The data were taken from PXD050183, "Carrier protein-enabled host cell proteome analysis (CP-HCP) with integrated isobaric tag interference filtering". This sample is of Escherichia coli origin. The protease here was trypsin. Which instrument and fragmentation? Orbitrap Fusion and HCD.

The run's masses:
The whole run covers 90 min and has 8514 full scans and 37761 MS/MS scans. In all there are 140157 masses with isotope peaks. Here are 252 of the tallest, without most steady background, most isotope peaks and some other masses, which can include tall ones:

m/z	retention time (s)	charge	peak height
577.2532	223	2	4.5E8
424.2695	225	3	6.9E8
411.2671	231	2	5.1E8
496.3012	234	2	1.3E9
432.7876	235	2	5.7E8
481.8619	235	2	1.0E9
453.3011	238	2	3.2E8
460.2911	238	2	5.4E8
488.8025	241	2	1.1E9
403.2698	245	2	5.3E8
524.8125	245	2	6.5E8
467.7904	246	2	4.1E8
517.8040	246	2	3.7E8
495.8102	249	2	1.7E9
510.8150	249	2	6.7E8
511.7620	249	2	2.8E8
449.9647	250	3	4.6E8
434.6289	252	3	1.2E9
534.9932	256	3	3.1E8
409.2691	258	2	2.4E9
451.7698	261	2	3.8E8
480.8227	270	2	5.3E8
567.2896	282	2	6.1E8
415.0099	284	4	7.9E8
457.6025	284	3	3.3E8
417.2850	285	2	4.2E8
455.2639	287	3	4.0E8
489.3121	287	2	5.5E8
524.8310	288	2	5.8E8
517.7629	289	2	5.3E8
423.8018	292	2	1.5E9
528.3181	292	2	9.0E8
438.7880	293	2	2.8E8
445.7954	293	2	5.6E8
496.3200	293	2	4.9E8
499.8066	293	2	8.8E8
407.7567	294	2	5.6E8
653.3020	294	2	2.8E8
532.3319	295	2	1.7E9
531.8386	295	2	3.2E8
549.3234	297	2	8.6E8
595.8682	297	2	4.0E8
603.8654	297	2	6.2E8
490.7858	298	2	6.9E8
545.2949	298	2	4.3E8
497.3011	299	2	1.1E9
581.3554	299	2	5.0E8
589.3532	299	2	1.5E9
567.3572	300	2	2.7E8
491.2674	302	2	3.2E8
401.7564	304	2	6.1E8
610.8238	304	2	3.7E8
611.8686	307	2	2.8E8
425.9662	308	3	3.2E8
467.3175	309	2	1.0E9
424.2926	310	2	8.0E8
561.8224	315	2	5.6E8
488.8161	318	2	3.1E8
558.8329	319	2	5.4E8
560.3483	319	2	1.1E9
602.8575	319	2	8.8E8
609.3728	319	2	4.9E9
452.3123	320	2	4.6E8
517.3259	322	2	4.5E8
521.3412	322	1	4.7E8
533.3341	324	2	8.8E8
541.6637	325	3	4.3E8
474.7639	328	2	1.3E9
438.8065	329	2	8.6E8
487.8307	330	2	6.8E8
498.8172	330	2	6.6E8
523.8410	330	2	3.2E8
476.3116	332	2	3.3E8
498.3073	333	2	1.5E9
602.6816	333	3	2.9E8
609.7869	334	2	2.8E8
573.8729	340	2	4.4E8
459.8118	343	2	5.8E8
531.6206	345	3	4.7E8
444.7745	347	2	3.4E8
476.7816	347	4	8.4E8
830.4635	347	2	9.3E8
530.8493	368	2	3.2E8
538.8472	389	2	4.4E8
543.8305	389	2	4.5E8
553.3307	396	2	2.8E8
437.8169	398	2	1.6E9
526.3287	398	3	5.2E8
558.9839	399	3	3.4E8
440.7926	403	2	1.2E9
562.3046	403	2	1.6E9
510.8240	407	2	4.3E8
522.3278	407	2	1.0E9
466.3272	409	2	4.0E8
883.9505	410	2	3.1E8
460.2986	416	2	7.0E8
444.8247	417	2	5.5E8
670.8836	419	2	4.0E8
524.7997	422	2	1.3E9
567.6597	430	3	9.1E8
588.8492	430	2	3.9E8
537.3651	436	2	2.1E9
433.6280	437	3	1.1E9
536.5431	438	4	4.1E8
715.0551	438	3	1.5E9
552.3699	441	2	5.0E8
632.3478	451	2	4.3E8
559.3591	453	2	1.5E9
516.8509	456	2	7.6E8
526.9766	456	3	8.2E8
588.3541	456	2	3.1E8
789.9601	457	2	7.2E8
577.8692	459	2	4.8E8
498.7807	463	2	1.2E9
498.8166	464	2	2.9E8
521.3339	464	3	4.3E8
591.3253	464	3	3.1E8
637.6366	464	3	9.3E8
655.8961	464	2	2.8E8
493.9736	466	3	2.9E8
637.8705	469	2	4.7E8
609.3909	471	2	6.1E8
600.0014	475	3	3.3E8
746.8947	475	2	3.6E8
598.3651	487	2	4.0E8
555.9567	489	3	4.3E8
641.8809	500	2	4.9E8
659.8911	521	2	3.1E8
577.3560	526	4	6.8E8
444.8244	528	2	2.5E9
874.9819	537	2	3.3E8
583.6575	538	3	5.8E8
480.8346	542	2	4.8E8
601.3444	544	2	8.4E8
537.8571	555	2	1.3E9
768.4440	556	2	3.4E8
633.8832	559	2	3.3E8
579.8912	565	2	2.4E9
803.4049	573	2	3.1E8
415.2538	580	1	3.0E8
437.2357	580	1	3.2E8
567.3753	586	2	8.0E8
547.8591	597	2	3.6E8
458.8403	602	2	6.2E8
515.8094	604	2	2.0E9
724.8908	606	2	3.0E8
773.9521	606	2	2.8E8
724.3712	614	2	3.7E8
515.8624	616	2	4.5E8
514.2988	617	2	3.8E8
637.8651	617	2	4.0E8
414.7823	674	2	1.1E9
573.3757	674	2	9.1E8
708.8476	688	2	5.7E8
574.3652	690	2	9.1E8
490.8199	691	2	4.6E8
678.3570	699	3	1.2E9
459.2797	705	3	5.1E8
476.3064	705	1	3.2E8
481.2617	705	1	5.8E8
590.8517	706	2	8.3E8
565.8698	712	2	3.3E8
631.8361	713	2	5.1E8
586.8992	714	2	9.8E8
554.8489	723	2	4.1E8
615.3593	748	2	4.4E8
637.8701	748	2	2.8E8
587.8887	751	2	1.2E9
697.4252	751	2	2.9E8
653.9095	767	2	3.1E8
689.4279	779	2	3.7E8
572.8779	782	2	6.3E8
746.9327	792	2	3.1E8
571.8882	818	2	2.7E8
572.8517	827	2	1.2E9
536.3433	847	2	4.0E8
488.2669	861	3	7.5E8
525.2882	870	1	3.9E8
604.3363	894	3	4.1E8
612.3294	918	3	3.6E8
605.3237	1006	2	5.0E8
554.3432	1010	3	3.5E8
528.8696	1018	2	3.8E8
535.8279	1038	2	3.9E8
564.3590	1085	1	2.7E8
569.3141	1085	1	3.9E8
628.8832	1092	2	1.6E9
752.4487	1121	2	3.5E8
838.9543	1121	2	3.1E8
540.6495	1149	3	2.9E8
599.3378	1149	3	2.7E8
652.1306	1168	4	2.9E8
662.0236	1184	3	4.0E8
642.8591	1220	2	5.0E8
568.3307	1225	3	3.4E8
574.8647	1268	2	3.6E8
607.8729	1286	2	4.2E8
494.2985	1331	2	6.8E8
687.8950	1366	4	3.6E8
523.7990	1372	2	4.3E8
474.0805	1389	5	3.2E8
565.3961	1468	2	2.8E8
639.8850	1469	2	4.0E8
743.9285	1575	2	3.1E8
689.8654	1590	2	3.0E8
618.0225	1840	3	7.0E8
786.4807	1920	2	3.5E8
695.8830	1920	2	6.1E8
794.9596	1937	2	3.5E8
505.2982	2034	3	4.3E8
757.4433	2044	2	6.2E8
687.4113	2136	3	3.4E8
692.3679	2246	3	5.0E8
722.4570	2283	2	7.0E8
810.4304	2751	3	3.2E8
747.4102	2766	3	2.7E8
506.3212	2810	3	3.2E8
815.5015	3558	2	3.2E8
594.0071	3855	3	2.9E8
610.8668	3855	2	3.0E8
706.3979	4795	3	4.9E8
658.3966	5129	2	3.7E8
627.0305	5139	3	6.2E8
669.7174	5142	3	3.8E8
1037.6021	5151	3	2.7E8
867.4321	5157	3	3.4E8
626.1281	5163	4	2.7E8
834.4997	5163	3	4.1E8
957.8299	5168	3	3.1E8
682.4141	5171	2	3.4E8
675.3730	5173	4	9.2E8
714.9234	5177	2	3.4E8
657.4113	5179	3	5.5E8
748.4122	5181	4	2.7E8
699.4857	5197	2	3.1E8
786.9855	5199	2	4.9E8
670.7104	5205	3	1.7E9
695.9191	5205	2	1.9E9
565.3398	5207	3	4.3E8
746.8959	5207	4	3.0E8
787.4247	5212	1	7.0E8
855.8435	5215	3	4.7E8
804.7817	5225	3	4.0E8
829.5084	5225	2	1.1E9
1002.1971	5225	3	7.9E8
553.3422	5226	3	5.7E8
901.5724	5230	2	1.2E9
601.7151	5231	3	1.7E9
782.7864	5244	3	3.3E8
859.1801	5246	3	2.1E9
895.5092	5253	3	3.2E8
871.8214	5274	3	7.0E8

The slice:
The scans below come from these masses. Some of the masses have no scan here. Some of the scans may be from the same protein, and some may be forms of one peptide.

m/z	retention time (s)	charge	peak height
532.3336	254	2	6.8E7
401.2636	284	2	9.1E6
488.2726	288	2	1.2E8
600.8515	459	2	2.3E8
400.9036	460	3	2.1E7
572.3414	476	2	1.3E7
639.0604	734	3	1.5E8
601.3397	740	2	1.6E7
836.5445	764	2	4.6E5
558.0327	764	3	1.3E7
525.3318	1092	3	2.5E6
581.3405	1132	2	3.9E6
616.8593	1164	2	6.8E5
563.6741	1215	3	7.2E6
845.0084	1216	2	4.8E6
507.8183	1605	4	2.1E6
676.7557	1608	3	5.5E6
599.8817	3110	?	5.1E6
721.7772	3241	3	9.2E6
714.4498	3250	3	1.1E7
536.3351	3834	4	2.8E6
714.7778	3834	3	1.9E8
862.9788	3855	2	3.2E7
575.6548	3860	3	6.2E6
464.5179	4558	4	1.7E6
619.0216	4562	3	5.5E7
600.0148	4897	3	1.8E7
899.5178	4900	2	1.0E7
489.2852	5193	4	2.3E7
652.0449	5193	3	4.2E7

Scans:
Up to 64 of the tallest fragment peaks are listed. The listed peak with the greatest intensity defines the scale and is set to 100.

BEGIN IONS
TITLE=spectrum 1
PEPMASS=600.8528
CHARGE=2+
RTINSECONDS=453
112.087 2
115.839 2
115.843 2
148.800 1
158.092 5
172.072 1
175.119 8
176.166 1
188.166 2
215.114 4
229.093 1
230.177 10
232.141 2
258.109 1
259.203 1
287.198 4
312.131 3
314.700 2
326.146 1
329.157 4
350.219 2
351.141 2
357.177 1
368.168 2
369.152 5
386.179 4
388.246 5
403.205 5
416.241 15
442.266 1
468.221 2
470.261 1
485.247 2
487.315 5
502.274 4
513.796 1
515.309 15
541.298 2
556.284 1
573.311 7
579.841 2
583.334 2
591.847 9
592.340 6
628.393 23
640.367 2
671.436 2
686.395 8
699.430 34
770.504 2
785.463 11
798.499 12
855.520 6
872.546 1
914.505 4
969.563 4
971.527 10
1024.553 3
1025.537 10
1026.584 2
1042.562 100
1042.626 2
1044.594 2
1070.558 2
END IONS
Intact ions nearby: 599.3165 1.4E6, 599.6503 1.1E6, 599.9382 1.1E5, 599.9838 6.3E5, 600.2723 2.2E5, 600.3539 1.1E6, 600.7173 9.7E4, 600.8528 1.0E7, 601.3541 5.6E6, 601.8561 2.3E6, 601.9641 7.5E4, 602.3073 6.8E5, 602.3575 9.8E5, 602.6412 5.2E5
Annotated peaks: [(175.119, "y1+ +R"), (232.141, "y2+ +G"), (403.205, "y4+ +GN"), (502.274, "y5+ +V"), (573.311, "y6+ +A"), (686.395, "y7+ +L"), (785.463, "y8+ +V"), (914.505, "y9+ +E"), (416.241, "b2+ +(tmt)-GE"), (515.309, "b3+ +V"), (628.393, "b4+ +L"), (699.430, "b5+ +A"), (798.499, "b6+ +V"), (855.520, "b7+ +G"), (969.563, "b8+ +N"), (1026.584, "b9+ +G"), (158.092, "y1-NH3+"), (215.114, "y2-NH3+"), (329.157, "y3-NH3+"), (386.179, "y4-NH3+"), (485.247, "y5-NH3+"), (556.284, "y6-NH3+"), (388.246, "a2+"), (487.315, "a3+"), (671.436, "a5+"), (770.504, "a6+"), (591.847, "precursor-H2O++"), (592.340, "precursor-NH3++"), (172.072, "internal GN"), (229.093, "internal GNG"), (112.087, "R-NH3 immonium")]
Candidates: {"(tmt)-GEVLAVGNGR": 0.99}

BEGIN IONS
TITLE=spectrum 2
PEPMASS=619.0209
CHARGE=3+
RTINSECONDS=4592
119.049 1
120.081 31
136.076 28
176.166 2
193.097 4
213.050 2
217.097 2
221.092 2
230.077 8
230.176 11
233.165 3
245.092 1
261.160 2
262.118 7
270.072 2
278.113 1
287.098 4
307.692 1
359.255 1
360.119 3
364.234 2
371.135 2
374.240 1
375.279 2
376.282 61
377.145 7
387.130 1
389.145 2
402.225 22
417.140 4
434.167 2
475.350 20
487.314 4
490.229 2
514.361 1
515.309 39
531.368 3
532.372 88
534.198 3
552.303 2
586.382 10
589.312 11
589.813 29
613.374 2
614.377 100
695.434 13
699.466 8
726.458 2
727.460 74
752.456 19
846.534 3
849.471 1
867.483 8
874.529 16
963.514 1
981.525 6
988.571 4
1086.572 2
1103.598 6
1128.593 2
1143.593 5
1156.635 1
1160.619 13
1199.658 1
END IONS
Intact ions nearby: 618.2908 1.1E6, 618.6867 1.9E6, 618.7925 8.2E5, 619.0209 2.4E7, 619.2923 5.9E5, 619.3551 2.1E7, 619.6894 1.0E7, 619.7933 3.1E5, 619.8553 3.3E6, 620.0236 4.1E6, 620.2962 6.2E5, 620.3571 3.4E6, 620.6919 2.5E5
Annotated peaks: [(376.282, "y1+ +K(tmt)"), (475.350, "y2+ +V"), (532.372, "y3+ +G"), (695.434, "y4+ +Y"), (752.456, "y5+ +G"), (867.483, "y6+ +D"), (981.525, "y7+ +N"), (1128.593, "y8+ +F"), (402.225, "b2+ +(tmt)-GD"), (515.309, "b3+ +I"), (614.377, "b4+ +V"), (727.460, "b5+ +I"), (874.529, "b6+ +F"), (988.571, "b7+ +N"), (1103.598, "b8+ +D"), (1160.619, "b9+ +G"), (359.255, "y1-NH3+"), (514.361, "y3-H2O+"), (849.471, "y6-H2O+"), (963.514, "y7-H2O+"), (1086.572, "b8-NH3+"), (1143.593, "b9-NH3+"), (487.314, "a3+"), (586.382, "a4+"), (699.466, "a5+"), (846.534, "a6+"), (193.097, "internal GY-CO"), (221.092, "internal GY"), (230.077, "internal ND"), (233.165, "internal IF-CO"), (261.160, "internal IF"), (262.118, "internal FN"), (278.113, "internal GYG"), (287.098, "internal NDG"), (377.145, "internal FND"), (434.167, "internal FNDG"), (490.229, "internal IFND"), (120.081, "F immonium"), (136.076, "Y immonium")]
Candidates: {"(tmt)-GDIVIFNDGYGVK(tmt)": 0.99}

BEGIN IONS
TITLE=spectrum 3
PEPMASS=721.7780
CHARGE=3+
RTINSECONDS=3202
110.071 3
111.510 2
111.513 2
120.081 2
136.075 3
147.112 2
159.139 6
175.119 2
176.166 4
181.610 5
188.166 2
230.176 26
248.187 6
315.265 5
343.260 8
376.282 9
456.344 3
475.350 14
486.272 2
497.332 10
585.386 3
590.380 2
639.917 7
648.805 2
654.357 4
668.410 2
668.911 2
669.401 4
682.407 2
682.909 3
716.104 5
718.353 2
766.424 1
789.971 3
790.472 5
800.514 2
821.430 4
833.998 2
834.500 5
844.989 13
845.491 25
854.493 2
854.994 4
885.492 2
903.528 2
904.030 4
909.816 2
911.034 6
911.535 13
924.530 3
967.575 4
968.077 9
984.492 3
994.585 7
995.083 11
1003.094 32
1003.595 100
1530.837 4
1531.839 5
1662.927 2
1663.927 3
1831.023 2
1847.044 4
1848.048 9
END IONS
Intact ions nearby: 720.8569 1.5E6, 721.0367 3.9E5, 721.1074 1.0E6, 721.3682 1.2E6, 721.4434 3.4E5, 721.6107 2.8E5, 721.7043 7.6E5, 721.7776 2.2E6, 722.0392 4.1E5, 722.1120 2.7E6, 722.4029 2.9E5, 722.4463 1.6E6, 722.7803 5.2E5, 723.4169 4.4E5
Annotated peaks: [(376.282, "y1+ +K(tmt)"), (475.350, "y2+ +V"), (590.380, "y6++"), (639.917, "y7++ +V"), (789.971, "y10++ +NGE"), (854.493, "y11++ +E"), (911.034, "y12++ +L"), (343.260, "b1+ +(tmt)-I"), (456.344, "b2+ +L"), (585.386, "b3+ +E"), (885.492, "b6+ +NGE"), (844.989, "b11++"), (845.491, "y11-H2O++"), (682.407, "b4-NH3+"), (315.265, "a1+"), (716.104, "precursor-NH3+++"), (790.472, "y10++ isotope"), (854.994, "y11++ isotope")]
Candidates: {"(tmt)-ILENGEVK(tmt)PLDVK(tmt) and a sodium ion in place of a proton (+21.982 Da), position not fixed by the fragments": 0.90}

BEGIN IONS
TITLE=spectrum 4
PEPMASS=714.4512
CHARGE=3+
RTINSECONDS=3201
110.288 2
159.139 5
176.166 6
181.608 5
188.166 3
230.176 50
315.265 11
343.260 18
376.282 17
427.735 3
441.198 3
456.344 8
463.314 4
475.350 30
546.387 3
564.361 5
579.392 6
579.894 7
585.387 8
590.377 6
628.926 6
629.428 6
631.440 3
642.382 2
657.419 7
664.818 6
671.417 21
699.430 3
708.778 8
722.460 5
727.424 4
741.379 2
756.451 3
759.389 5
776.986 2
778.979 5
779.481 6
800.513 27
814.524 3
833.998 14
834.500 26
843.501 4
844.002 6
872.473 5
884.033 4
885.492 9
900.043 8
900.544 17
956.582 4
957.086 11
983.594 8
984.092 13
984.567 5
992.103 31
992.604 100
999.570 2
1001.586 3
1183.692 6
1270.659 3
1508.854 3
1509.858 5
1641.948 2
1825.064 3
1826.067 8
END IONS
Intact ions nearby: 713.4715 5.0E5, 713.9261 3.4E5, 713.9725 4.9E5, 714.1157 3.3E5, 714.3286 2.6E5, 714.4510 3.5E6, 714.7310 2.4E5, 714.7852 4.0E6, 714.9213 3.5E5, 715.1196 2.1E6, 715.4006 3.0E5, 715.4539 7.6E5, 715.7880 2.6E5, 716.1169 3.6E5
Against scan 3, this peptide measures about 21.98 Da lighter. The peaks in common include that scan's b1+, b2+, b3+, b6+, y1+ and y2+. Moved by the same mass, divided by the ion's charge: that scan's b11++ to 833.998, y6++ to 579.392, y7++ to 628.926, y10++ to 778.979, y11++ to 843.501.
Annotated peaks: [(376.282, "y1+ +K(tmt)"), (475.350, "y2+ +V"), (590.377, "y3+ +D"), (800.513, "y5+ +PL"), (579.392, "y6++ +K(tmt)"), (628.926, "y7++ +V"), (778.979, "y10++ +NGE"), (843.501, "y11++ +E"), (900.043, "y12++ +L"), (343.260, "b1+ +(tmt)-I"), (456.344, "b2+ +L"), (585.387, "b3+ +E"), (699.430, "b4+ +N"), (756.451, "b5+ +G"), (885.492, "b6+ +E"), (984.567, "b7+ +V"), (671.417, "b8++ +K(tmt)"), (833.998, "b11++ +PLD"), (834.500, "y11-H2O++"), (315.265, "a1+"), (708.778, "precursor-NH3+++"), (579.894, "y6++ isotope"), (629.428, "y7++ isotope"), (779.481, "y10++ isotope"), (844.002, "y11++ isotope"), (900.544, "y12++ isotope")]
Candidates: {"(tmt)-ILENGEVK(tmt)PLDVK(tmt)": 0.99}

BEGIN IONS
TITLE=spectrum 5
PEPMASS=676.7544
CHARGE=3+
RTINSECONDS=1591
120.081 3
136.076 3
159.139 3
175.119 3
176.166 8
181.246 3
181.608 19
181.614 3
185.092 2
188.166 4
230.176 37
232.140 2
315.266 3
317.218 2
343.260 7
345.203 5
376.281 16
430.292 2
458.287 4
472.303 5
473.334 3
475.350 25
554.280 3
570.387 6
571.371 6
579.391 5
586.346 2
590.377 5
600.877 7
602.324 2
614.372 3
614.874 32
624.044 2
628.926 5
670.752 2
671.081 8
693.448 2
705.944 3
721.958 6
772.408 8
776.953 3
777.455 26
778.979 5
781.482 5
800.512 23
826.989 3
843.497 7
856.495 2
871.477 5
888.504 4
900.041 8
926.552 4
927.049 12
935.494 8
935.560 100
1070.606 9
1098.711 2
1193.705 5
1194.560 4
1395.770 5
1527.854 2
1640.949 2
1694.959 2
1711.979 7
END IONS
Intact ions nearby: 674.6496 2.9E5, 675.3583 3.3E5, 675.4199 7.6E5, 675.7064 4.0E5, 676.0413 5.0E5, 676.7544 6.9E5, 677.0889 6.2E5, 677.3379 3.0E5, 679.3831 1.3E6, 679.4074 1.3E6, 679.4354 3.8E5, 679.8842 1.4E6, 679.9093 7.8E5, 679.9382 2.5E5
Relative to scan 4, the neutral mass is about 113.09 Da lighter. Recurring here: that scan's y1+, y2+, y3+, y5+, y6++, y7++, y10++ and y11++. Shifted by that mass, divided by the ion's charge: scan 4's b3+ to 472.303 (b2+ here), b4+ to 586.346 (b3+ here), b6+ to 772.408 (b5+ here), b7+ to 871.477 (b6+ here), b8++ to 614.874 (b7++ here).
Annotated peaks: [(376.281, "y1+ +K(tmt)"), (475.350, "y2+ +V"), (590.377, "y3+ +D"), (800.512, "y5+ +PL"), (579.391, "y6++ +K(tmt)"), (628.926, "y7++ +V"), (693.448, "y8++ +E"), (721.958, "y9++ +G"), (778.979, "y10++ +N"), (843.497, "y11++ +E"), (343.260, "b1+ +(tmt)-L"), (472.303, "b2+ +E"), (586.346, "b3+ +N"), (772.408, "b5+ +GE"), (871.477, "b6+ +V"), (614.874, "b7++ +K(tmt)"), (777.455, "b10++ +PLD"), (826.989, "b11++ +V"), (570.387, "y6-H2O++"), (315.266, "a1+"), (670.752, "precursor-H2O+++"), (671.081, "precursor-NH3+++")]
Candidates: {"(tmt)-LENGEVK(tmt)PLDVK(tmt)": 0.99}

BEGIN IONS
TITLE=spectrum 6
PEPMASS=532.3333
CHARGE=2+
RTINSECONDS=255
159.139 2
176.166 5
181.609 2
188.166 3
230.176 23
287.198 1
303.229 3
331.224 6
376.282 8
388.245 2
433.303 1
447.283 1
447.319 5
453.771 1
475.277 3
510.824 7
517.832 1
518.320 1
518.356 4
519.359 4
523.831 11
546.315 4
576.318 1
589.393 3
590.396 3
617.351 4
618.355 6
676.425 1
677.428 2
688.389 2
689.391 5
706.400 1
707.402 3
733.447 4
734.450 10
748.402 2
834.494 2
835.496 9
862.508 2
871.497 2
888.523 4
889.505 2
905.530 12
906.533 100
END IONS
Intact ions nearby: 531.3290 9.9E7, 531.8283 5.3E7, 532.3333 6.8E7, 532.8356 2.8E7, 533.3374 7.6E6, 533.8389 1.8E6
Annotated peaks: [(376.282, "y1+ +K(tmt)"), (447.319, "y2+ +A"), (518.356, "y3+ +A"), (589.393, "y4+ +A"), (676.425, "y5+ +S"), (733.447, "y6+ +G"), (331.224, "b1+ +(tmt)-T"), (388.245, "b2+ +G"), (475.277, "b3+ +S"), (546.315, "b4+ +A"), (617.351, "b5+ +A"), (688.389, "b6+ +A"), (303.229, "a1+"), (447.283, "a3+"), (518.320, "a4+")]
Candidates: {"(tmt)-TGSAAAK(tmt)": 0.99}

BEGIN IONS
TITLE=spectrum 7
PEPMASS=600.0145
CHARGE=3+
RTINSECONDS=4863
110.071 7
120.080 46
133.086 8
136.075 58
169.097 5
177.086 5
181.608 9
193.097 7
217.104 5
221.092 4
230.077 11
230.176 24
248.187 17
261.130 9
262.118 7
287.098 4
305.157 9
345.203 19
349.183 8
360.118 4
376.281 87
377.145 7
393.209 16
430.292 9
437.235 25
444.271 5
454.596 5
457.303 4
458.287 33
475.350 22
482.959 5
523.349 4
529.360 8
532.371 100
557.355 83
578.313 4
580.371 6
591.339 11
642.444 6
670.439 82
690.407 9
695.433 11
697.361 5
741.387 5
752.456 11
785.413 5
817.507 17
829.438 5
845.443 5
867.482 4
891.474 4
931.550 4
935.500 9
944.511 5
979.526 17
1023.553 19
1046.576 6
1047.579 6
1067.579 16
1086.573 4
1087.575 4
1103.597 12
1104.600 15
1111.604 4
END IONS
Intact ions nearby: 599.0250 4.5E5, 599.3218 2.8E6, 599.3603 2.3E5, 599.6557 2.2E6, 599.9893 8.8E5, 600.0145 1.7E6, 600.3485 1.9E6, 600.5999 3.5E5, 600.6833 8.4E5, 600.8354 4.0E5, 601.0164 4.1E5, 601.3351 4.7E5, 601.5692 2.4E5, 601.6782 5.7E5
Relative to scan 2, this peptide measures about 57.02 Da lighter. Shared peaks include that scan's y1+, y2+, y3+, y4+, y5+ and y6+. Shifted by that mass: that scan's b2+ to 345.203 (b1+ here), b3+ to 458.287 (b2+ here), b4+ to 557.355 (b3+ here), b5+ to 670.439 (b4+ here), b6+ to 817.507 (b5+ here).
Annotated peaks: [(376.281, "y1+ +K(tmt)"), (475.350, "y2+ +V"), (532.371, "y3+ +G"), (695.433, "y4+ +Y"), (752.456, "y5+ +G"), (867.482, "y6+ +D"), (345.203, "b1+ +(tmt)-D"), (458.287, "b2+ +I"), (557.355, "b3+ +V"), (670.439, "b4+ +I"), (817.507, "b5+ +F"), (931.550, "b6+ +N"), (1046.576, "b7+ +D"), (1103.597, "b8+ +G"), (1086.573, "b8-NH3+"), (430.292, "a2+"), (529.360, "a3+"), (642.444, "a4+"), (193.097, "internal GY-CO"), (221.092, "internal GY"), (230.077, "internal ND"), (262.118, "internal FN"), (287.098, "internal NDG"), (120.080, "F immonium"), (136.075, "Y immonium"), (1047.579, "b7+ isotope"), (1087.575, "b8-NH3+ isotope"), (1104.600, "b8+ isotope")]
Candidates: {"(tmt)-DIVIFNDGYGVK(tmt)": 0.99}

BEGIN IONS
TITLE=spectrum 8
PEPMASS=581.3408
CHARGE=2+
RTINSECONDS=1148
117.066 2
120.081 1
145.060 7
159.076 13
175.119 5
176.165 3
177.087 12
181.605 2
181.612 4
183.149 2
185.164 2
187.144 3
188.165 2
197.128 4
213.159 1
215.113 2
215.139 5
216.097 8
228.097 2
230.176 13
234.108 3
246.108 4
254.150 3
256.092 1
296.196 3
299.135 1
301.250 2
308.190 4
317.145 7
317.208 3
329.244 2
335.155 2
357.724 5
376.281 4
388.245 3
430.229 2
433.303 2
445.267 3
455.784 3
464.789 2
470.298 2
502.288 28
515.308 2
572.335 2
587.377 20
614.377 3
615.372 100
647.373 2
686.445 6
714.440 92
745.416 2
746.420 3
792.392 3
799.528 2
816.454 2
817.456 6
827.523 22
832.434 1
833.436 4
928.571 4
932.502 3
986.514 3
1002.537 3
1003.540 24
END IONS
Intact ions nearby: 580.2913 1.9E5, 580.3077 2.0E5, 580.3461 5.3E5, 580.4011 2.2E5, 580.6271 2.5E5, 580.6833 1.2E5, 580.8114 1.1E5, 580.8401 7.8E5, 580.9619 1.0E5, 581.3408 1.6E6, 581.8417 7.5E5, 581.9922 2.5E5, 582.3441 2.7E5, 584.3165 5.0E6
Annotated peaks: [(177.087, "y2+ +SA"), (234.108, "y3+ +G"), (335.155, "y4+ +T"), (317.208, "b1+ +(tmt)-S"), (388.245, "b2+ +A"), (445.267, "b3+ +G"), (502.288, "b4+ +G"), (615.372, "b5+ +I"), (714.440, "b6+ +V"), (827.523, "b7+ +L"), (928.571, "b8+ +T"), (159.076, "y2-H2O+"), (216.097, "y3-H2O+"), (317.145, "y4-H2O+"), (430.229, "y5-H2O+"), (587.377, "a5+"), (686.445, "a6+"), (799.528, "a7+"), (572.335, "precursor-H2O++"), (117.066, "internal GS-CO"), (145.060, "internal GS"), (185.164, "internal IV-CO"), (187.144, "internal LT-CO"), (197.128, "internal LT-H2O"), (213.159, "internal IV"), (215.139, "internal LT"), (228.097, "internal TGS-H2O"), (246.108, "internal TGS")]
Candidates: {"(tmt)-SAGGIVLTGSA": 0.99}

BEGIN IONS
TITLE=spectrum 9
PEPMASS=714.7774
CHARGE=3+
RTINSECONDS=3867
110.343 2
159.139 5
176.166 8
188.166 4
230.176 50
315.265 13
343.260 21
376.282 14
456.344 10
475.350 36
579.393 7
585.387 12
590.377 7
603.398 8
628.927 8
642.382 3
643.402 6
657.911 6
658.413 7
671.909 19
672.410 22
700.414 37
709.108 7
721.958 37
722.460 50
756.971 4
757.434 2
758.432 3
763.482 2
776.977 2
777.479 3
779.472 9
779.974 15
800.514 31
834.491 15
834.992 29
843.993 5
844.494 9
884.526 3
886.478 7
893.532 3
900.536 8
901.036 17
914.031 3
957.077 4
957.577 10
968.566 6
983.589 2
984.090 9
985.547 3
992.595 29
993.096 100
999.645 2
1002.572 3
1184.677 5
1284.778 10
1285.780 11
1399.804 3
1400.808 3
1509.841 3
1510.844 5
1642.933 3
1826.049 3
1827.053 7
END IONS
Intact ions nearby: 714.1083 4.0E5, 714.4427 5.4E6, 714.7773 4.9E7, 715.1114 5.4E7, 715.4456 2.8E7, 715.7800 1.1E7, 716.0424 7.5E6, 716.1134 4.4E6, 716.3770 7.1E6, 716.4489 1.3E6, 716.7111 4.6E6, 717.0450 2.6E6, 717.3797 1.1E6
Against scan 4, this peptide measures about 0.98 Da heavier. Recurring here: scan 4's b2+, b3+, y1+, y2+, y3+, y5+, y6++ and y7++. Moved by the same mass, divided by the ion's charge: that scan's b4+ to 700.414, b5+ to 757.434, b6+ to 886.478, b7+ to 985.547, b8++ to 671.909.
Annotated peaks: [(376.282, "y1+ +K(tmt)"), (475.350, "y2+ +V"), (590.377, "y3+ +D"), (800.514, "y5+ +PL"), (579.393, "y6++ +K(tmt)"), (628.927, "y7++ +V"), (721.958, "y9++ +GE"), (779.472, "y10++ +N(deam)"), (843.993, "y11++ +E"), (900.536, "y12++ +L"), (343.260, "b1+ +(tmt)-I"), (456.344, "b2+ +L"), (585.387, "b3+ +E"), (700.414, "b4+ +N(deam)"), (757.434, "b5+ +G"), (886.478, "b6+ +E"), (985.547, "b7+ +V"), (671.909, "b8++ +K(tmt)"), (776.977, "b10++ +PL"), (834.491, "b11++ +D"), (834.992, "y11-H2O++"), (315.265, "a1+"), (709.108, "precursor-NH3+++"), (643.402, "internal GEVK(tmt)"), (672.410, "b8++ isotope"), (722.460, "y9++ isotope"), (777.479, "b10++ isotope"), (779.974, "y10++ isotope"), (844.494, "y11++ isotope")]
Candidates: {"(tmt)-ILEN(deam)GEVK(tmt)PLDVK(tmt)": 0.99}

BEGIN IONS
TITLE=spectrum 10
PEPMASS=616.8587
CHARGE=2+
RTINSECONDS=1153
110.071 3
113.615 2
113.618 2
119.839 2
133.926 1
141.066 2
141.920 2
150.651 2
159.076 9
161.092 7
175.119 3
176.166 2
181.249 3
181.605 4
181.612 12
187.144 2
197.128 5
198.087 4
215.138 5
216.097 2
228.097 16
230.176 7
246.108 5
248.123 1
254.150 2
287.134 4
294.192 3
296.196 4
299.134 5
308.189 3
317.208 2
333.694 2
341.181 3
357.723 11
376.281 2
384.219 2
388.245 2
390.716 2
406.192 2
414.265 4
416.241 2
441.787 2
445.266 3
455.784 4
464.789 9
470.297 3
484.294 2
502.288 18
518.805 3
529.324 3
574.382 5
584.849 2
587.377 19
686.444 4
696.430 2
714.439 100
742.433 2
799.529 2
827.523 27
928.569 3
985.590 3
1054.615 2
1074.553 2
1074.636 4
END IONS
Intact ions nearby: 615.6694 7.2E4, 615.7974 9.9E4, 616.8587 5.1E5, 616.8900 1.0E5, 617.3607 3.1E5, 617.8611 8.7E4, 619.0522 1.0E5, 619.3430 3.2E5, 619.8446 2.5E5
Relative to scan 8, this peptide measures about 71.04 Da heavier. Recurring here: scan 8's b1+, b2+, b3+, b4+, b6+, b7+ and b8+. Shifted by that mass: that scan's y2+ to 248.123 (y3+ here), y4+ to 406.192 (y5+ here).
Annotated peaks: [(161.092, "y2+ +AA"), (248.123, "y3+ +S"), (406.192, "y5+ +TG"), (317.208, "b1+ +(tmt)-S"), (388.245, "b2+ +A"), (445.266, "b3+ +G"), (502.288, "b4+ +G"), (714.439, "b6+ +IV"), (827.523, "b7+ +L"), (928.569, "b8+ +T"), (985.590, "b9+ +G"), (287.134, "y4-H2O+"), (696.430, "b6-H2O+"), (1054.615, "b10-H2O+"), (686.444, "a6+"), (799.529, "a7+"), (141.066, "internal TG-H2O"), (159.076, "internal TG"), (187.144, "internal LT-CO"), (197.128, "internal LT-H2O"), (198.087, "internal GSA-H2O"), (215.138, "internal LT"), (216.097, "internal GSA"), (228.097, "internal TGS-H2O"), (246.108, "internal TGS")]
Candidates: {"(tmt)-SAGGIVLTGSAA": 0.99}

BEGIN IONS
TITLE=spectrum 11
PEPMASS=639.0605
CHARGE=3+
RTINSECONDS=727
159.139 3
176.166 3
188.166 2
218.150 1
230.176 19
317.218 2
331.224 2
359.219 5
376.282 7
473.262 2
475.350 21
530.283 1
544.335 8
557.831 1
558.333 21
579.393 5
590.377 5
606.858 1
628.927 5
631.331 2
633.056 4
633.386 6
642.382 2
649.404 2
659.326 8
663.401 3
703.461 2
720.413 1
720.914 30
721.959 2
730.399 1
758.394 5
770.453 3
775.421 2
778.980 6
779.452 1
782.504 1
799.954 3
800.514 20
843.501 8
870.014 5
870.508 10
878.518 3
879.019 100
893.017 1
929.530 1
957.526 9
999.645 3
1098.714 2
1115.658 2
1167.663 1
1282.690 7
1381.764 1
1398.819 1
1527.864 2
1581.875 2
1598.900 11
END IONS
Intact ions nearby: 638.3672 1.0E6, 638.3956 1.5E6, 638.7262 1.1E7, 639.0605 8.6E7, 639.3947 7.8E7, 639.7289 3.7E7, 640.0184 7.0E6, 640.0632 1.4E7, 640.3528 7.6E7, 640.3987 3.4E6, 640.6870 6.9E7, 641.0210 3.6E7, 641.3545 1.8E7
Compared with scan 5, this peptide measures about 113.08 Da lighter. Recurring here: that scan's y1+, y2+, y3+, y5+, y6++, y7++, y9++ and y10++. Moved by the same mass, divided by the ion's charge: that scan's b2+ to 359.219 (b1+ here), b3+ to 473.262 (b2+ here), b5+ to 659.326 (b4+ here), b6+ to 758.394 (b5+ here), b7++ to 558.333 (b6++ here).
Annotated peaks: [(376.282, "y1+ +K(tmt)"), (475.350, "y2+ +V"), (590.377, "y3+ +D"), (703.461, "y4+ +L"), (800.514, "y5+ +P"), (579.393, "y6++ +K(tmt)"), (628.927, "y7++ +V"), (721.959, "y9++ +GE"), (778.980, "y10++ +N"), (359.219, "b1+ +(tmt)-E"), (473.262, "b2+ +N"), (530.283, "b3+ +G"), (659.326, "b4+ +E"), (758.394, "b5+ +V"), (1115.658, "b6+ +K(tmt)"), (558.333, "b6++"), (606.858, "b7++ +P"), (663.401, "b8++ +L"), (720.914, "b9++ +D"), (770.453, "b10++ +V"), (782.504, "y5-H2O+"), (331.224, "a1+"), (631.331, "a4+"), (730.399, "a5+"), (633.056, "precursor-H2O+++"), (633.386, "precursor-NH3+++")]
Candidates: {"(tmt)-ENGEVK(tmt)PLDVK(tmt)": 0.99}

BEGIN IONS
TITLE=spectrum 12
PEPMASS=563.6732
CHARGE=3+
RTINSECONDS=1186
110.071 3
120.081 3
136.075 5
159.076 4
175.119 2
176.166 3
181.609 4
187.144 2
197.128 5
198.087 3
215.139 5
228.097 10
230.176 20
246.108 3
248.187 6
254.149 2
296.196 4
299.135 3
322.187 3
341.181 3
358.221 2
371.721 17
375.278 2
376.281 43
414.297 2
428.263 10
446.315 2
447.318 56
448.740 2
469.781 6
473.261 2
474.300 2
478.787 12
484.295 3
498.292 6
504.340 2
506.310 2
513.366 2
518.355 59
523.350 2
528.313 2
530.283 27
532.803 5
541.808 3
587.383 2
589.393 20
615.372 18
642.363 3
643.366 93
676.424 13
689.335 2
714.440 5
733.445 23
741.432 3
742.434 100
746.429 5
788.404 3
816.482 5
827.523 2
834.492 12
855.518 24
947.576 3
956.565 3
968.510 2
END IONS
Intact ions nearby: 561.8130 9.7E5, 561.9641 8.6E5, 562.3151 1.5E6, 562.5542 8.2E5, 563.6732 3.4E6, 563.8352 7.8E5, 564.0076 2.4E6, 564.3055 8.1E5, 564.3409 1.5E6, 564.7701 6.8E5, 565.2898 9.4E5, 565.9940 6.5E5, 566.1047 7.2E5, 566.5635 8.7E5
Compared with scan 6, this peptide measures about 625.35 Da heavier. The peaks in common include scan 6's y1+, y2+, y3+, y4+, y5+ and y6+. Moved by the same mass: that scan's b1+ to 956.565 (b8+ here).
Annotated peaks: [(376.281, "y1+ +K(tmt)"), (447.318, "y2+ +A"), (518.355, "y3+ +A"), (589.393, "y4+ +A"), (676.424, "y5+ +S"), (733.445, "y6+ +G"), (834.492, "y7+ +T"), (947.576, "y8+ +L"), (474.300, "y8++"), (473.261, "b3+ +(tmt)-S(fo)AG"), (530.283, "b4+ +G"), (643.366, "b5+ +I"), (742.434, "b6+ +V"), (855.518, "b7+ +L"), (956.565, "b8+ +T"), (358.221, "y6-H2O++"), (816.482, "y7-H2O+"), (615.372, "a5+"), (714.440, "a6+"), (827.523, "a7+"), (159.076, "internal TG"), (187.144, "internal LT-CO"), (197.128, "internal LT-H2O"), (215.139, "internal LT"), (228.097, "internal TGS-H2O"), (246.108, "internal TGS")]
Candidates: {"(tmt)-S(fo)AGGIVLTGSAAAK(tmt)": 0.85}

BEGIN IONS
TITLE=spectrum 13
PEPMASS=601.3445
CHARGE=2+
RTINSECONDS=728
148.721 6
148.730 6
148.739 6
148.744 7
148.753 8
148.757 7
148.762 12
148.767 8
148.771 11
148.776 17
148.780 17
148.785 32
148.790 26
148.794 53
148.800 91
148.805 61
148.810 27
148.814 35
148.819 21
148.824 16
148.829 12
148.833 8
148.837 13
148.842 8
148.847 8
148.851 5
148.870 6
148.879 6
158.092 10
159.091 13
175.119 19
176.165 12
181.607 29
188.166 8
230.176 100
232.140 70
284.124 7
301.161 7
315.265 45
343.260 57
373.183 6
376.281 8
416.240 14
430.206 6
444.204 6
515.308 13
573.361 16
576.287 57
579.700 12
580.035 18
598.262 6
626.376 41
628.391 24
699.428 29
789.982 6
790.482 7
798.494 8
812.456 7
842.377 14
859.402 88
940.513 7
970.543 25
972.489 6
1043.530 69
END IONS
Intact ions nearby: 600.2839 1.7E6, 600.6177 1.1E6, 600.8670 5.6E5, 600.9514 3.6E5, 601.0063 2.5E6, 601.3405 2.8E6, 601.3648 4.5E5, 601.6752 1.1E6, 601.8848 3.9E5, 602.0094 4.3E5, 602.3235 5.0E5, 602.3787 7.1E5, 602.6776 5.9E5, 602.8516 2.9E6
Compared with scan 1, this peptide measures about 0.98 Da heavier. The peaks in common include that scan's b2+, b3+, b4+, b5+, b6+, y1+ and y2+. Shifted by that mass: scan 1's b8+ to 970.543.
Annotated peaks: [(175.119, "y1+ +R"), (232.140, "y2+ +G"), (416.240, "b2+ +(tmt)-GE"), (515.308, "b3+ +V"), (628.391, "b4+ +L"), (699.428, "b5+ +A"), (798.494, "b6+ +V"), (970.543, "b8+ +GN(deam)"), (158.092, "y1-NH3+")]
Candidates: {"(tmt)-GEVLAVGN(deam)GR": 0.99}

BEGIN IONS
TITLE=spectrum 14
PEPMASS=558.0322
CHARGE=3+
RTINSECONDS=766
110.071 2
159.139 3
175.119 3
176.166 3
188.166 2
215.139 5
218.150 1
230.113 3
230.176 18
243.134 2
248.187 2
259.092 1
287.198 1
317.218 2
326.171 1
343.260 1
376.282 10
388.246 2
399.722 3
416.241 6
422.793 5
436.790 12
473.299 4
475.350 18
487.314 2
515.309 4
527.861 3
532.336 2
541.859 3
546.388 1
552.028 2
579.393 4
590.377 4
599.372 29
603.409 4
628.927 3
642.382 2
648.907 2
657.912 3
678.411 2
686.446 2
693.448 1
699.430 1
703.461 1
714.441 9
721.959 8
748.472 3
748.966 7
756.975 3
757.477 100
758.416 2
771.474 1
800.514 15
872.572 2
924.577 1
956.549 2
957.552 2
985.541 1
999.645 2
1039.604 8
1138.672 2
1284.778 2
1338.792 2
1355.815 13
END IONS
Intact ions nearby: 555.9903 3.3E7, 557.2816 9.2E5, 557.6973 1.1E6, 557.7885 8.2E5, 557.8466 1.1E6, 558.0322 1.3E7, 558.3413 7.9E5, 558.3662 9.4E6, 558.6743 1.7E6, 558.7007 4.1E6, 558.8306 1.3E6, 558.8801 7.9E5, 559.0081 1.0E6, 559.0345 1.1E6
Relative to scan 11, this peptide measures about 243.08 Da lighter. Shared peaks include scan 11's y1+, y2+, y3+, y4+, y5+, y6++ and y7++. Shifted by that mass, divided by the ion's charge: that scan's b3+ to 287.198 (b1+ here), b4+ to 416.241 (b2+ here), b5+ to 515.309 (b3+ here), b6+ to 872.572 (b4+ here), b6++ to 436.790 (b4++ here).
Annotated peaks: [(376.282, "y1+ +K(tmt)"), (475.350, "y2+ +V"), (590.377, "y3+ +D"), (703.461, "y4+ +L"), (800.514, "y5+ +P"), (579.393, "y6++ +K(tmt)"), (628.927, "y7++ +V"), (693.448, "y8++ +E"), (287.198, "b1+ +(tmt)-G"), (416.241, "b2+ +E"), (515.309, "b3+ +V"), (872.572, "b4+ +K(tmt)"), (436.790, "b4++"), (541.859, "b6++ +PL"), (599.372, "b7++ +D"), (648.907, "b8++ +V"), (388.246, "a2+"), (487.314, "a3+"), (552.028, "precursor-H2O+++")]
Candidates: {"(tmt)-GEVK(tmt)PLDVK(tmt)": 0.99}

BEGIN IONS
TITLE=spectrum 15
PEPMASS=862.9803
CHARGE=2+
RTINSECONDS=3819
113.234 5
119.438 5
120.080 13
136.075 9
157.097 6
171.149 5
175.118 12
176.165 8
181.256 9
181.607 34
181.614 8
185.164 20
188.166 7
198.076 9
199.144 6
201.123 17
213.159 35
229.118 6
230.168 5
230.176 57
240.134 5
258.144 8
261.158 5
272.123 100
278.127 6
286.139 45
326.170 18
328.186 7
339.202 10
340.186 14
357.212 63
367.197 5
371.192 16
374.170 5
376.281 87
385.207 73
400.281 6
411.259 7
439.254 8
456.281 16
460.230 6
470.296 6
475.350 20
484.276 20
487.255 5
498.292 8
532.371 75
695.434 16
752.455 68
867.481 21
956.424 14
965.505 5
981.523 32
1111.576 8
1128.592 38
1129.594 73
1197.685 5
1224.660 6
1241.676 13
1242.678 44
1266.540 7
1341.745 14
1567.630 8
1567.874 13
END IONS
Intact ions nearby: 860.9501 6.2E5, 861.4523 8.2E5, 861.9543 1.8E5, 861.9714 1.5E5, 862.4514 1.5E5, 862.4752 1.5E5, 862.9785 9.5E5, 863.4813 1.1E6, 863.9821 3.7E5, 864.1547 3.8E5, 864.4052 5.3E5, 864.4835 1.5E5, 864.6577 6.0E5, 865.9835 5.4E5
Against scan 7, the neutral mass is about 73.08 Da lighter. The peaks in common include scan 7's y1+, y2+, y3+, y4+, y5+ and y6+. Moved by the same mass: scan 7's b1+ to 272.123 (b3+ here), b2+ to 385.207 (b4+ here), b3+ to 484.276 (b5+ here).
Annotated peaks: [(376.281, "y1+ +K(tmt)"), (475.350, "y2+ +V"), (532.371, "y3+ +G"), (695.434, "y4+ +Y"), (752.455, "y5+ +G"), (867.481, "y6+ +D"), (981.523, "y7+ +N"), (1128.592, "y8+ +F"), (1241.676, "y9+ +I"), (157.097, "b2+ +VG"), (272.123, "b3+ +D"), (385.207, "b4+ +I"), (484.276, "b5+ +V"), (1111.576, "y8-NH3+"), (1224.660, "y9-NH3+"), (367.197, "b4-H2O+"), (357.212, "a4+"), (456.281, "a5+"), (185.164, "internal IV-CO"), (201.123, "internal DI-CO"), (213.159, "internal IV"), (229.118, "internal DI"), (261.158, "internal IF"), (286.139, "internal GDI"), (328.186, "internal DIV"), (120.080, "F immonium"), (136.075, "Y immonium")]
Candidates: {"VGDIVIFNDGYGVK(tmt)": 0.99}

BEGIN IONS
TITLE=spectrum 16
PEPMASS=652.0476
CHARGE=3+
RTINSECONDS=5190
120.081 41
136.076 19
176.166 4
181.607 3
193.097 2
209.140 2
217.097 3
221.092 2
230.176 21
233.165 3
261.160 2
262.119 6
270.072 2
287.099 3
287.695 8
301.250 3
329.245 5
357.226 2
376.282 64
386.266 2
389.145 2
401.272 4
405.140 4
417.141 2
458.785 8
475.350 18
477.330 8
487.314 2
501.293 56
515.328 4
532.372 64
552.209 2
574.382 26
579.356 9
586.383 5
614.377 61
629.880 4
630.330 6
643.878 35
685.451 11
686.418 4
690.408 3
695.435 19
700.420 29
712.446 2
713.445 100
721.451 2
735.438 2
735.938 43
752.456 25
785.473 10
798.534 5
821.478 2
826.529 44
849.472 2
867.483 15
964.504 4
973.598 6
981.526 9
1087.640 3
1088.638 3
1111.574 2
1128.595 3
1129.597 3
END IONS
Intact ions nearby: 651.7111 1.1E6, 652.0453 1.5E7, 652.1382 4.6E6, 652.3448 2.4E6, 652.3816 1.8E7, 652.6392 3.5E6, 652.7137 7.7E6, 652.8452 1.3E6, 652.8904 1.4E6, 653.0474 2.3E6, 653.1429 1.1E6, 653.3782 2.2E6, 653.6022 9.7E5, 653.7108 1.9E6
Compared with scan 15, this peptide measures about 229.17 Da heavier. The peaks in common include that scan's y1+, y2+, y3+, y4+, y5+, y6+, y7+ and y8+. Shifted by that mass: that scan's b2+ to 386.266, b3+ to 501.293, b4+ to 614.377, b5+ to 713.445.
Annotated peaks: [(376.282, "y1+ +K(tmt)"), (475.350, "y2+ +V"), (532.372, "y3+ +G"), (695.435, "y4+ +Y"), (752.456, "y5+ +G"), (867.483, "y6+ +D"), (981.526, "y7+ +N"), (1128.595, "y8+ +F"), (329.245, "b1+ +(tmt)-V"), (386.266, "b2+ +G"), (501.293, "b3+ +D"), (614.377, "b4+ +I"), (713.445, "b5+ +V"), (826.529, "b6+ +I"), (973.598, "b7+ +F"), (1087.640, "b8+ +N"), (735.438, "y5-NH3+"), (849.472, "y6-H2O+"), (964.504, "y7-NH3+"), (1111.574, "y8-NH3+"), (301.250, "a1+"), (586.383, "a4+"), (685.451, "a5+"), (798.534, "a6+"), (193.097, "internal GY-CO"), (221.092, "internal GY"), (233.165, "internal IF-CO"), (261.160, "internal IF"), (262.119, "internal FN"), (287.099, "internal NDG"), (120.081, "F immonium"), (136.076, "Y immonium"), (1088.638, "b8+ isotope"), (1129.597, "y8+ isotope")]
Candidates: {"(tmt)-VGDIVIFNDGYGVK(tmt)": 0.99}

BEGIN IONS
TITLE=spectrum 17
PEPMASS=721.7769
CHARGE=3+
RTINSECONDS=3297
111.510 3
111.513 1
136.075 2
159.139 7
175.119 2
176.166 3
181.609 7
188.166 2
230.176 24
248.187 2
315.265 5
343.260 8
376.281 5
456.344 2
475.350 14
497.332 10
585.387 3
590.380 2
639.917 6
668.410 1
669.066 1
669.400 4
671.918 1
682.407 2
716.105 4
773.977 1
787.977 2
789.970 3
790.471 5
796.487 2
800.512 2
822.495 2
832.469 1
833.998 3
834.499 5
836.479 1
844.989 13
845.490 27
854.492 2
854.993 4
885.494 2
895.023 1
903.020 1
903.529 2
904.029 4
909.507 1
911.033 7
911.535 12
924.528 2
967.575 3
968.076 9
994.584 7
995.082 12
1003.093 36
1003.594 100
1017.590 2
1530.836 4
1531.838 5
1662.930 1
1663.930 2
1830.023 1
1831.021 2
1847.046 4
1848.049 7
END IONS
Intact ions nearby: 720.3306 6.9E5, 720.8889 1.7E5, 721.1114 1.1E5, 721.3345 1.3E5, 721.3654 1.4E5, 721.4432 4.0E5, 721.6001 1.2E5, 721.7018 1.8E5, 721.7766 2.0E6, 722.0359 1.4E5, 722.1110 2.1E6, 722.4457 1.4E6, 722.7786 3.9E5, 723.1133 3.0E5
Annotated peaks: no assignments
Candidates: unidentified

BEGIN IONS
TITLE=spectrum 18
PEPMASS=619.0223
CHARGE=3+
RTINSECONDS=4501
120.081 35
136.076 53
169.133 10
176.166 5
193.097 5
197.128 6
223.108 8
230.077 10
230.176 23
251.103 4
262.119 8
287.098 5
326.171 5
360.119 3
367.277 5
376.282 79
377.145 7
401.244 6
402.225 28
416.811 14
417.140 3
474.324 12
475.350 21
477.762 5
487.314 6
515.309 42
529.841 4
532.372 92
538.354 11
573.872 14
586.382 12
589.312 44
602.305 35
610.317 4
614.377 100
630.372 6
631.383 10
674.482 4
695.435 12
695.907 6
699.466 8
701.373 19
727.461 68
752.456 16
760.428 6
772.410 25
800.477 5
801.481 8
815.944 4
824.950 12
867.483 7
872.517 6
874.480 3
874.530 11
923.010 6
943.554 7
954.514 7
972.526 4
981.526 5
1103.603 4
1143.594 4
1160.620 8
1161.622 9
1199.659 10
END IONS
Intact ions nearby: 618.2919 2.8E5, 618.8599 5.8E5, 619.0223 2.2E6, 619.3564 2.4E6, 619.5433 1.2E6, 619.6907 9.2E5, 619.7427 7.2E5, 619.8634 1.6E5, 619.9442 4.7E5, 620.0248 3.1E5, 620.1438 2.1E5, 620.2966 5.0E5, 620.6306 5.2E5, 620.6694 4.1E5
The same precursor as scan 2, but 2 min earlier. The peaks in common include scan 2's b9+, y1+, y2+, y3+, y4+, y5+, y6+ and y7+.
Annotated peaks: [(376.282, "y1+ +K(tmt)"), (475.350, "y2+ +V"), (532.372, "y3+ +G"), (695.435, "y4+ +Y"), (752.456, "y5+ +G"), (867.483, "y6+ +D"), (981.526, "y7+ +N"), (402.225, "b2+ +(tmt)-GD"), (515.309, "b3+ +I"), (614.377, "b4+ +V"), (727.461, "b5+ +I"), (874.530, "b6+ +F"), (1103.603, "b8+ +ND"), (1160.620, "b9+ +G"), (1143.594, "b9-NH3+"), (487.314, "a3+"), (586.382, "a4+"), (699.466, "a5+"), (230.077, "internal ND"), (262.119, "internal FN"), (287.098, "internal NDG"), (120.081, "F immonium"), (136.076, "Y immonium"), (1161.622, "b9+ isotope")]
Candidates: {"(tmt)-GDIVIFNDGYGVK(tmt)": 0.99}

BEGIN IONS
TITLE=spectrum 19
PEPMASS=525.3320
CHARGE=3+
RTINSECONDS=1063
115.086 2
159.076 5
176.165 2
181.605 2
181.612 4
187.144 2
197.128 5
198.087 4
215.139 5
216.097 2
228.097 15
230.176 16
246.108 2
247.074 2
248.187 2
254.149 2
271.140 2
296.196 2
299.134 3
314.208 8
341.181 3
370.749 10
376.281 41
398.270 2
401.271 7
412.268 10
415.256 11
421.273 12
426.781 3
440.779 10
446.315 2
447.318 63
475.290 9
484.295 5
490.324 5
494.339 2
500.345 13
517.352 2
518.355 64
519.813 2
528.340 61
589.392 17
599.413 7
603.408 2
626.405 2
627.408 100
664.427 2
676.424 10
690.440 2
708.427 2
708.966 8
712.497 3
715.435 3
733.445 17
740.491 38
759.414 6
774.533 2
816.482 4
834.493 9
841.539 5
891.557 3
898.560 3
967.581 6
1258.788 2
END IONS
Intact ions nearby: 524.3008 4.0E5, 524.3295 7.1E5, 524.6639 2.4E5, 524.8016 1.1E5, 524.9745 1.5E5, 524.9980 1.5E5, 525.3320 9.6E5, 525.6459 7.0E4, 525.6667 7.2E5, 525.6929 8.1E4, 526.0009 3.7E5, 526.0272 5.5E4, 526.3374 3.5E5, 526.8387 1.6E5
Compared with scan 6, the neutral mass is about 510.32 Da heavier. Recurring here: that scan's y1+, y2+, y3+, y4+, y5+ and y6+. Moved by the same mass: that scan's b1+ to 841.539 (b7+ here), b2+ to 898.560 (b8+ here).
Annotated peaks: [(376.281, "y1+ +K(tmt)"), (447.318, "y2+ +A"), (518.355, "y3+ +A"), (589.392, "y4+ +A"), (676.424, "y5+ +S"), (733.445, "y6+ +G"), (834.493, "y7+ +T"), (415.256, "b3+ +(tmt)-AGG"), (528.340, "b4+ +I"), (627.408, "b5+ +V"), (740.491, "b6+ +L"), (841.539, "b7+ +T"), (898.560, "b8+ +G"), (500.345, "y3-H2O+"), (715.435, "y6-H2O+"), (816.482, "y7-H2O+"), (967.581, "b9-H2O+"), (599.413, "a5+"), (712.497, "a6+"), (159.076, "internal TG"), (187.144, "internal LT-CO"), (197.128, "internal LT-H2O"), (198.087, "internal GSA-H2O"), (215.139, "internal LT"), (216.097, "internal GSA"), (228.097, "internal TGS-H2O"), (246.108, "internal TGS"), (314.208, "internal VLT")]
Candidates: {"(tmt)-AGGIVLTGSAAAK(tmt)": 0.99}

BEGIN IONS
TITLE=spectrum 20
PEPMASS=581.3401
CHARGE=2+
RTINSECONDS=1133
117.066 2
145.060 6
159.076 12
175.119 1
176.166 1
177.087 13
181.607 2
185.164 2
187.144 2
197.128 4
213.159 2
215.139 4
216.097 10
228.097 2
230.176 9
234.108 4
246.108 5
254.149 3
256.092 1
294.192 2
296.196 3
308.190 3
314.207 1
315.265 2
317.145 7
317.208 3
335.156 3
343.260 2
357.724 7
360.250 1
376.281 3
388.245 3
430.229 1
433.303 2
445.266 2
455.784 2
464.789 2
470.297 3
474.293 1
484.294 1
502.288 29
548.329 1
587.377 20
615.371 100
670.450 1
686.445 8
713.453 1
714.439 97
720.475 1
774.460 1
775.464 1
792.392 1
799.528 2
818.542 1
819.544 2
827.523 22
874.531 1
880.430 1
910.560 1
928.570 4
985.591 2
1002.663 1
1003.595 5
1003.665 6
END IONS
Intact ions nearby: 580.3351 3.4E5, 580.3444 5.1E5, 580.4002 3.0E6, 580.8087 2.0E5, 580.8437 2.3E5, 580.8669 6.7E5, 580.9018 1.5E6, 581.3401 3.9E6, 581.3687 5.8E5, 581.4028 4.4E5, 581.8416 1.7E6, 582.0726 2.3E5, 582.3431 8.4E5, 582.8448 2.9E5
Same precursor as scan 8 and at about the same time. Shared peaks include scan 8's b4+, b5+, b6+, b7+, b8+, y2+, y3+ and y4+.
Annotated peaks: [(177.087, "y2+ +SA"), (234.108, "y3+ +G"), (335.156, "y4+ +T"), (317.208, "b1+ +(tmt)-S"), (388.245, "b2+ +A"), (445.266, "b3+ +G"), (502.288, "b4+ +G"), (615.371, "b5+ +I"), (714.439, "b6+ +V"), (827.523, "b7+ +L"), (928.570, "b8+ +T"), (985.591, "b9+ +G"), (159.076, "y2-H2O+"), (216.097, "y3-H2O+"), (317.145, "y4-H2O+"), (430.229, "y5-H2O+"), (910.560, "b8-H2O+"), (360.250, "a2+"), (474.293, "a4+"), (587.377, "a5+"), (686.445, "a6+"), (799.528, "a7+"), (117.066, "internal GS-CO"), (145.060, "internal GS"), (185.164, "internal IV-CO"), (187.144, "internal LT-CO"), (197.128, "internal LT-H2O"), (213.159, "internal IV"), (215.139, "internal LT"), (228.097, "internal TGS-H2O"), (246.108, "internal TGS"), (296.196, "internal VLT-H2O"), (314.207, "internal VLT")]
Candidates: {"(tmt)-SAGGIVLTGSA": 0.99}

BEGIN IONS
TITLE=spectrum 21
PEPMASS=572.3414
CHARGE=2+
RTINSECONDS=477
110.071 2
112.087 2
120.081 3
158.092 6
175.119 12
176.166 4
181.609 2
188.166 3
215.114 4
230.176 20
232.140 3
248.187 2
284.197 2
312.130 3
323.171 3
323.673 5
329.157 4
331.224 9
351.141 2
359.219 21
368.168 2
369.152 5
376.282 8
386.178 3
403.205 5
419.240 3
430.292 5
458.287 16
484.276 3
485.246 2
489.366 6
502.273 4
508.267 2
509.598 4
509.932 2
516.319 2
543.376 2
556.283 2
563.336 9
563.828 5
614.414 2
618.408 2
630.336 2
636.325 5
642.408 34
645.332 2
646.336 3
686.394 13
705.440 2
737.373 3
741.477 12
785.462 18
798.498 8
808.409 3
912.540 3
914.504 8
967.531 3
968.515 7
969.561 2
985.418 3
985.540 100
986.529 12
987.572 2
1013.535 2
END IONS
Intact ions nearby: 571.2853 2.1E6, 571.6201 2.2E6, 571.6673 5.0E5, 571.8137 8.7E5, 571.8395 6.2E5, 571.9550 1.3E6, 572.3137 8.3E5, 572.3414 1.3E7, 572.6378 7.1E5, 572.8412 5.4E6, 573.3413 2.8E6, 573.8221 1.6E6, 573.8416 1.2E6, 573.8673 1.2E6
Against scan 1, this peptide measures about 57.02 Da lighter. Recurring here: scan 1's y1+, y2+, y4+, y5+, y7+ and y8+. Moved by the same mass: that scan's b2+ to 359.219 (b1+ here), b3+ to 458.287 (b2+ here), b5+ to 642.408 (b4+ here), b6+ to 741.477 (b5+ here), b7+ to 798.498 (b6+ here).
Annotated peaks: [(175.119, "y1+ +R"), (232.140, "y2+ +G"), (403.205, "y4+ +GN"), (502.273, "y5+ +V"), (686.394, "y7+ +LA"), (785.462, "y8+ +V"), (359.219, "b1+ +(tmt)-E"), (458.287, "b2+ +V"), (642.408, "b4+ +LA"), (741.477, "b5+ +V"), (798.498, "b6+ +G"), (912.540, "b7+ +N"), (969.561, "b8+ +G"), (158.092, "y1-NH3+"), (215.114, "y2-NH3+"), (329.157, "y3-NH3+"), (386.178, "y4-NH3+"), (485.246, "y5-NH3+"), (556.283, "y6-NH3+"), (331.224, "a1+"), (430.292, "a2+"), (543.376, "a3+"), (614.414, "a4+"), (563.336, "precursor-H2O++"), (563.828, "precursor-NH3++"), (284.197, "internal VLA"), (112.087, "R-NH3 immonium")]
Candidates: {"(tmt)-EVLAVGNGR": 0.99}

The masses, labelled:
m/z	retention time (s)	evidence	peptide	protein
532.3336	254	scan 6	(tmt)-TGSAAAK(tmt)	groES
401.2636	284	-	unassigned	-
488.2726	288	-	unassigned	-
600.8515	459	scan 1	(tmt)-GEVLAVGNGR	groES
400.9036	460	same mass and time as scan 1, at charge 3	(tmt)-GEVLAVGNGR	groES
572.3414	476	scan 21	(tmt)-EVLAVGNGR	groES
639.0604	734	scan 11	(tmt)-ENGEVK(tmt)PLDVK(tmt)	groES
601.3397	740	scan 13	(tmt)-GEVLAVGN(deam)GR	groES
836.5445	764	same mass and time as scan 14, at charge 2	(tmt)-GEVK(tmt)PLDVK(tmt)	groES
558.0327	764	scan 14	(tmt)-GEVK(tmt)PLDVK(tmt)	groES
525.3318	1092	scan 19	(tmt)-AGGIVLTGSAAAK(tmt)	groES
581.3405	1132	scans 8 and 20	(tmt)-SAGGIVLTGSA	groES
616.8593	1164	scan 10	(tmt)-SAGGIVLTGSAA	groES
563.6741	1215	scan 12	(tmt)-S(fo)AGGIVLTGSAAAK(tmt)	groES
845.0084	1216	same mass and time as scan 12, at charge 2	(tmt)-S(fo)AGGIVLTGSAAAK(tmt)	groES
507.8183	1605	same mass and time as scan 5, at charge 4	(tmt)-LENGEVK(tmt)PLDVK(tmt)	groES
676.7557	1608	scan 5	(tmt)-LENGEVK(tmt)PLDVK(tmt)	groES
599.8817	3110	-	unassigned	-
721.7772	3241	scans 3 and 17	(tmt)-ILENGEVK(tmt)PLDVK(tmt) with a sodium ion in place of a proton (+21.982 Da); the site is not settled	groES
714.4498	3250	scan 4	(tmt)-ILENGEVK(tmt)PLDVK(tmt)	groES
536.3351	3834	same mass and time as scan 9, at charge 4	(tmt)-ILEN(deam)GEVK(tmt)PLDVK(tmt)	groES
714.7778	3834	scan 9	(tmt)-ILEN(deam)GEVK(tmt)PLDVK(tmt)	groES
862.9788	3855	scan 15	VGDIVIFNDGYGVK(tmt)	groES
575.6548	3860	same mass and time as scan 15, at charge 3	VGDIVIFNDGYGVK(tmt)	groES
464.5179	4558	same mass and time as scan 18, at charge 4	(tmt)-GDIVIFNDGYGVK(tmt)	groES
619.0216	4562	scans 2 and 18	(tmt)-GDIVIFNDGYGVK(tmt)	groES
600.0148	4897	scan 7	(tmt)-DIVIFNDGYGVK(tmt)	groES
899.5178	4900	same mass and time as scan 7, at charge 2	(tmt)-DIVIFNDGYGVK(tmt)	groES
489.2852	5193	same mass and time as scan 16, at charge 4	(tmt)-VGDIVIFNDGYGVK(tmt)	groES
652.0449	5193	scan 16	(tmt)-VGDIVIFNDGYGVK(tmt)	groES

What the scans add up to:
- Scans 1, 2, 3, 4, 5, 6, 7, 8, 9, 10, 11, 12, 13, 14, 15, 16, 18, 19, 20 and 21: 14 peptides of Co-chaperonin GroES (groES, P0A6G1). These scans cover residues 21-34 and 38-74 of its 97 residues.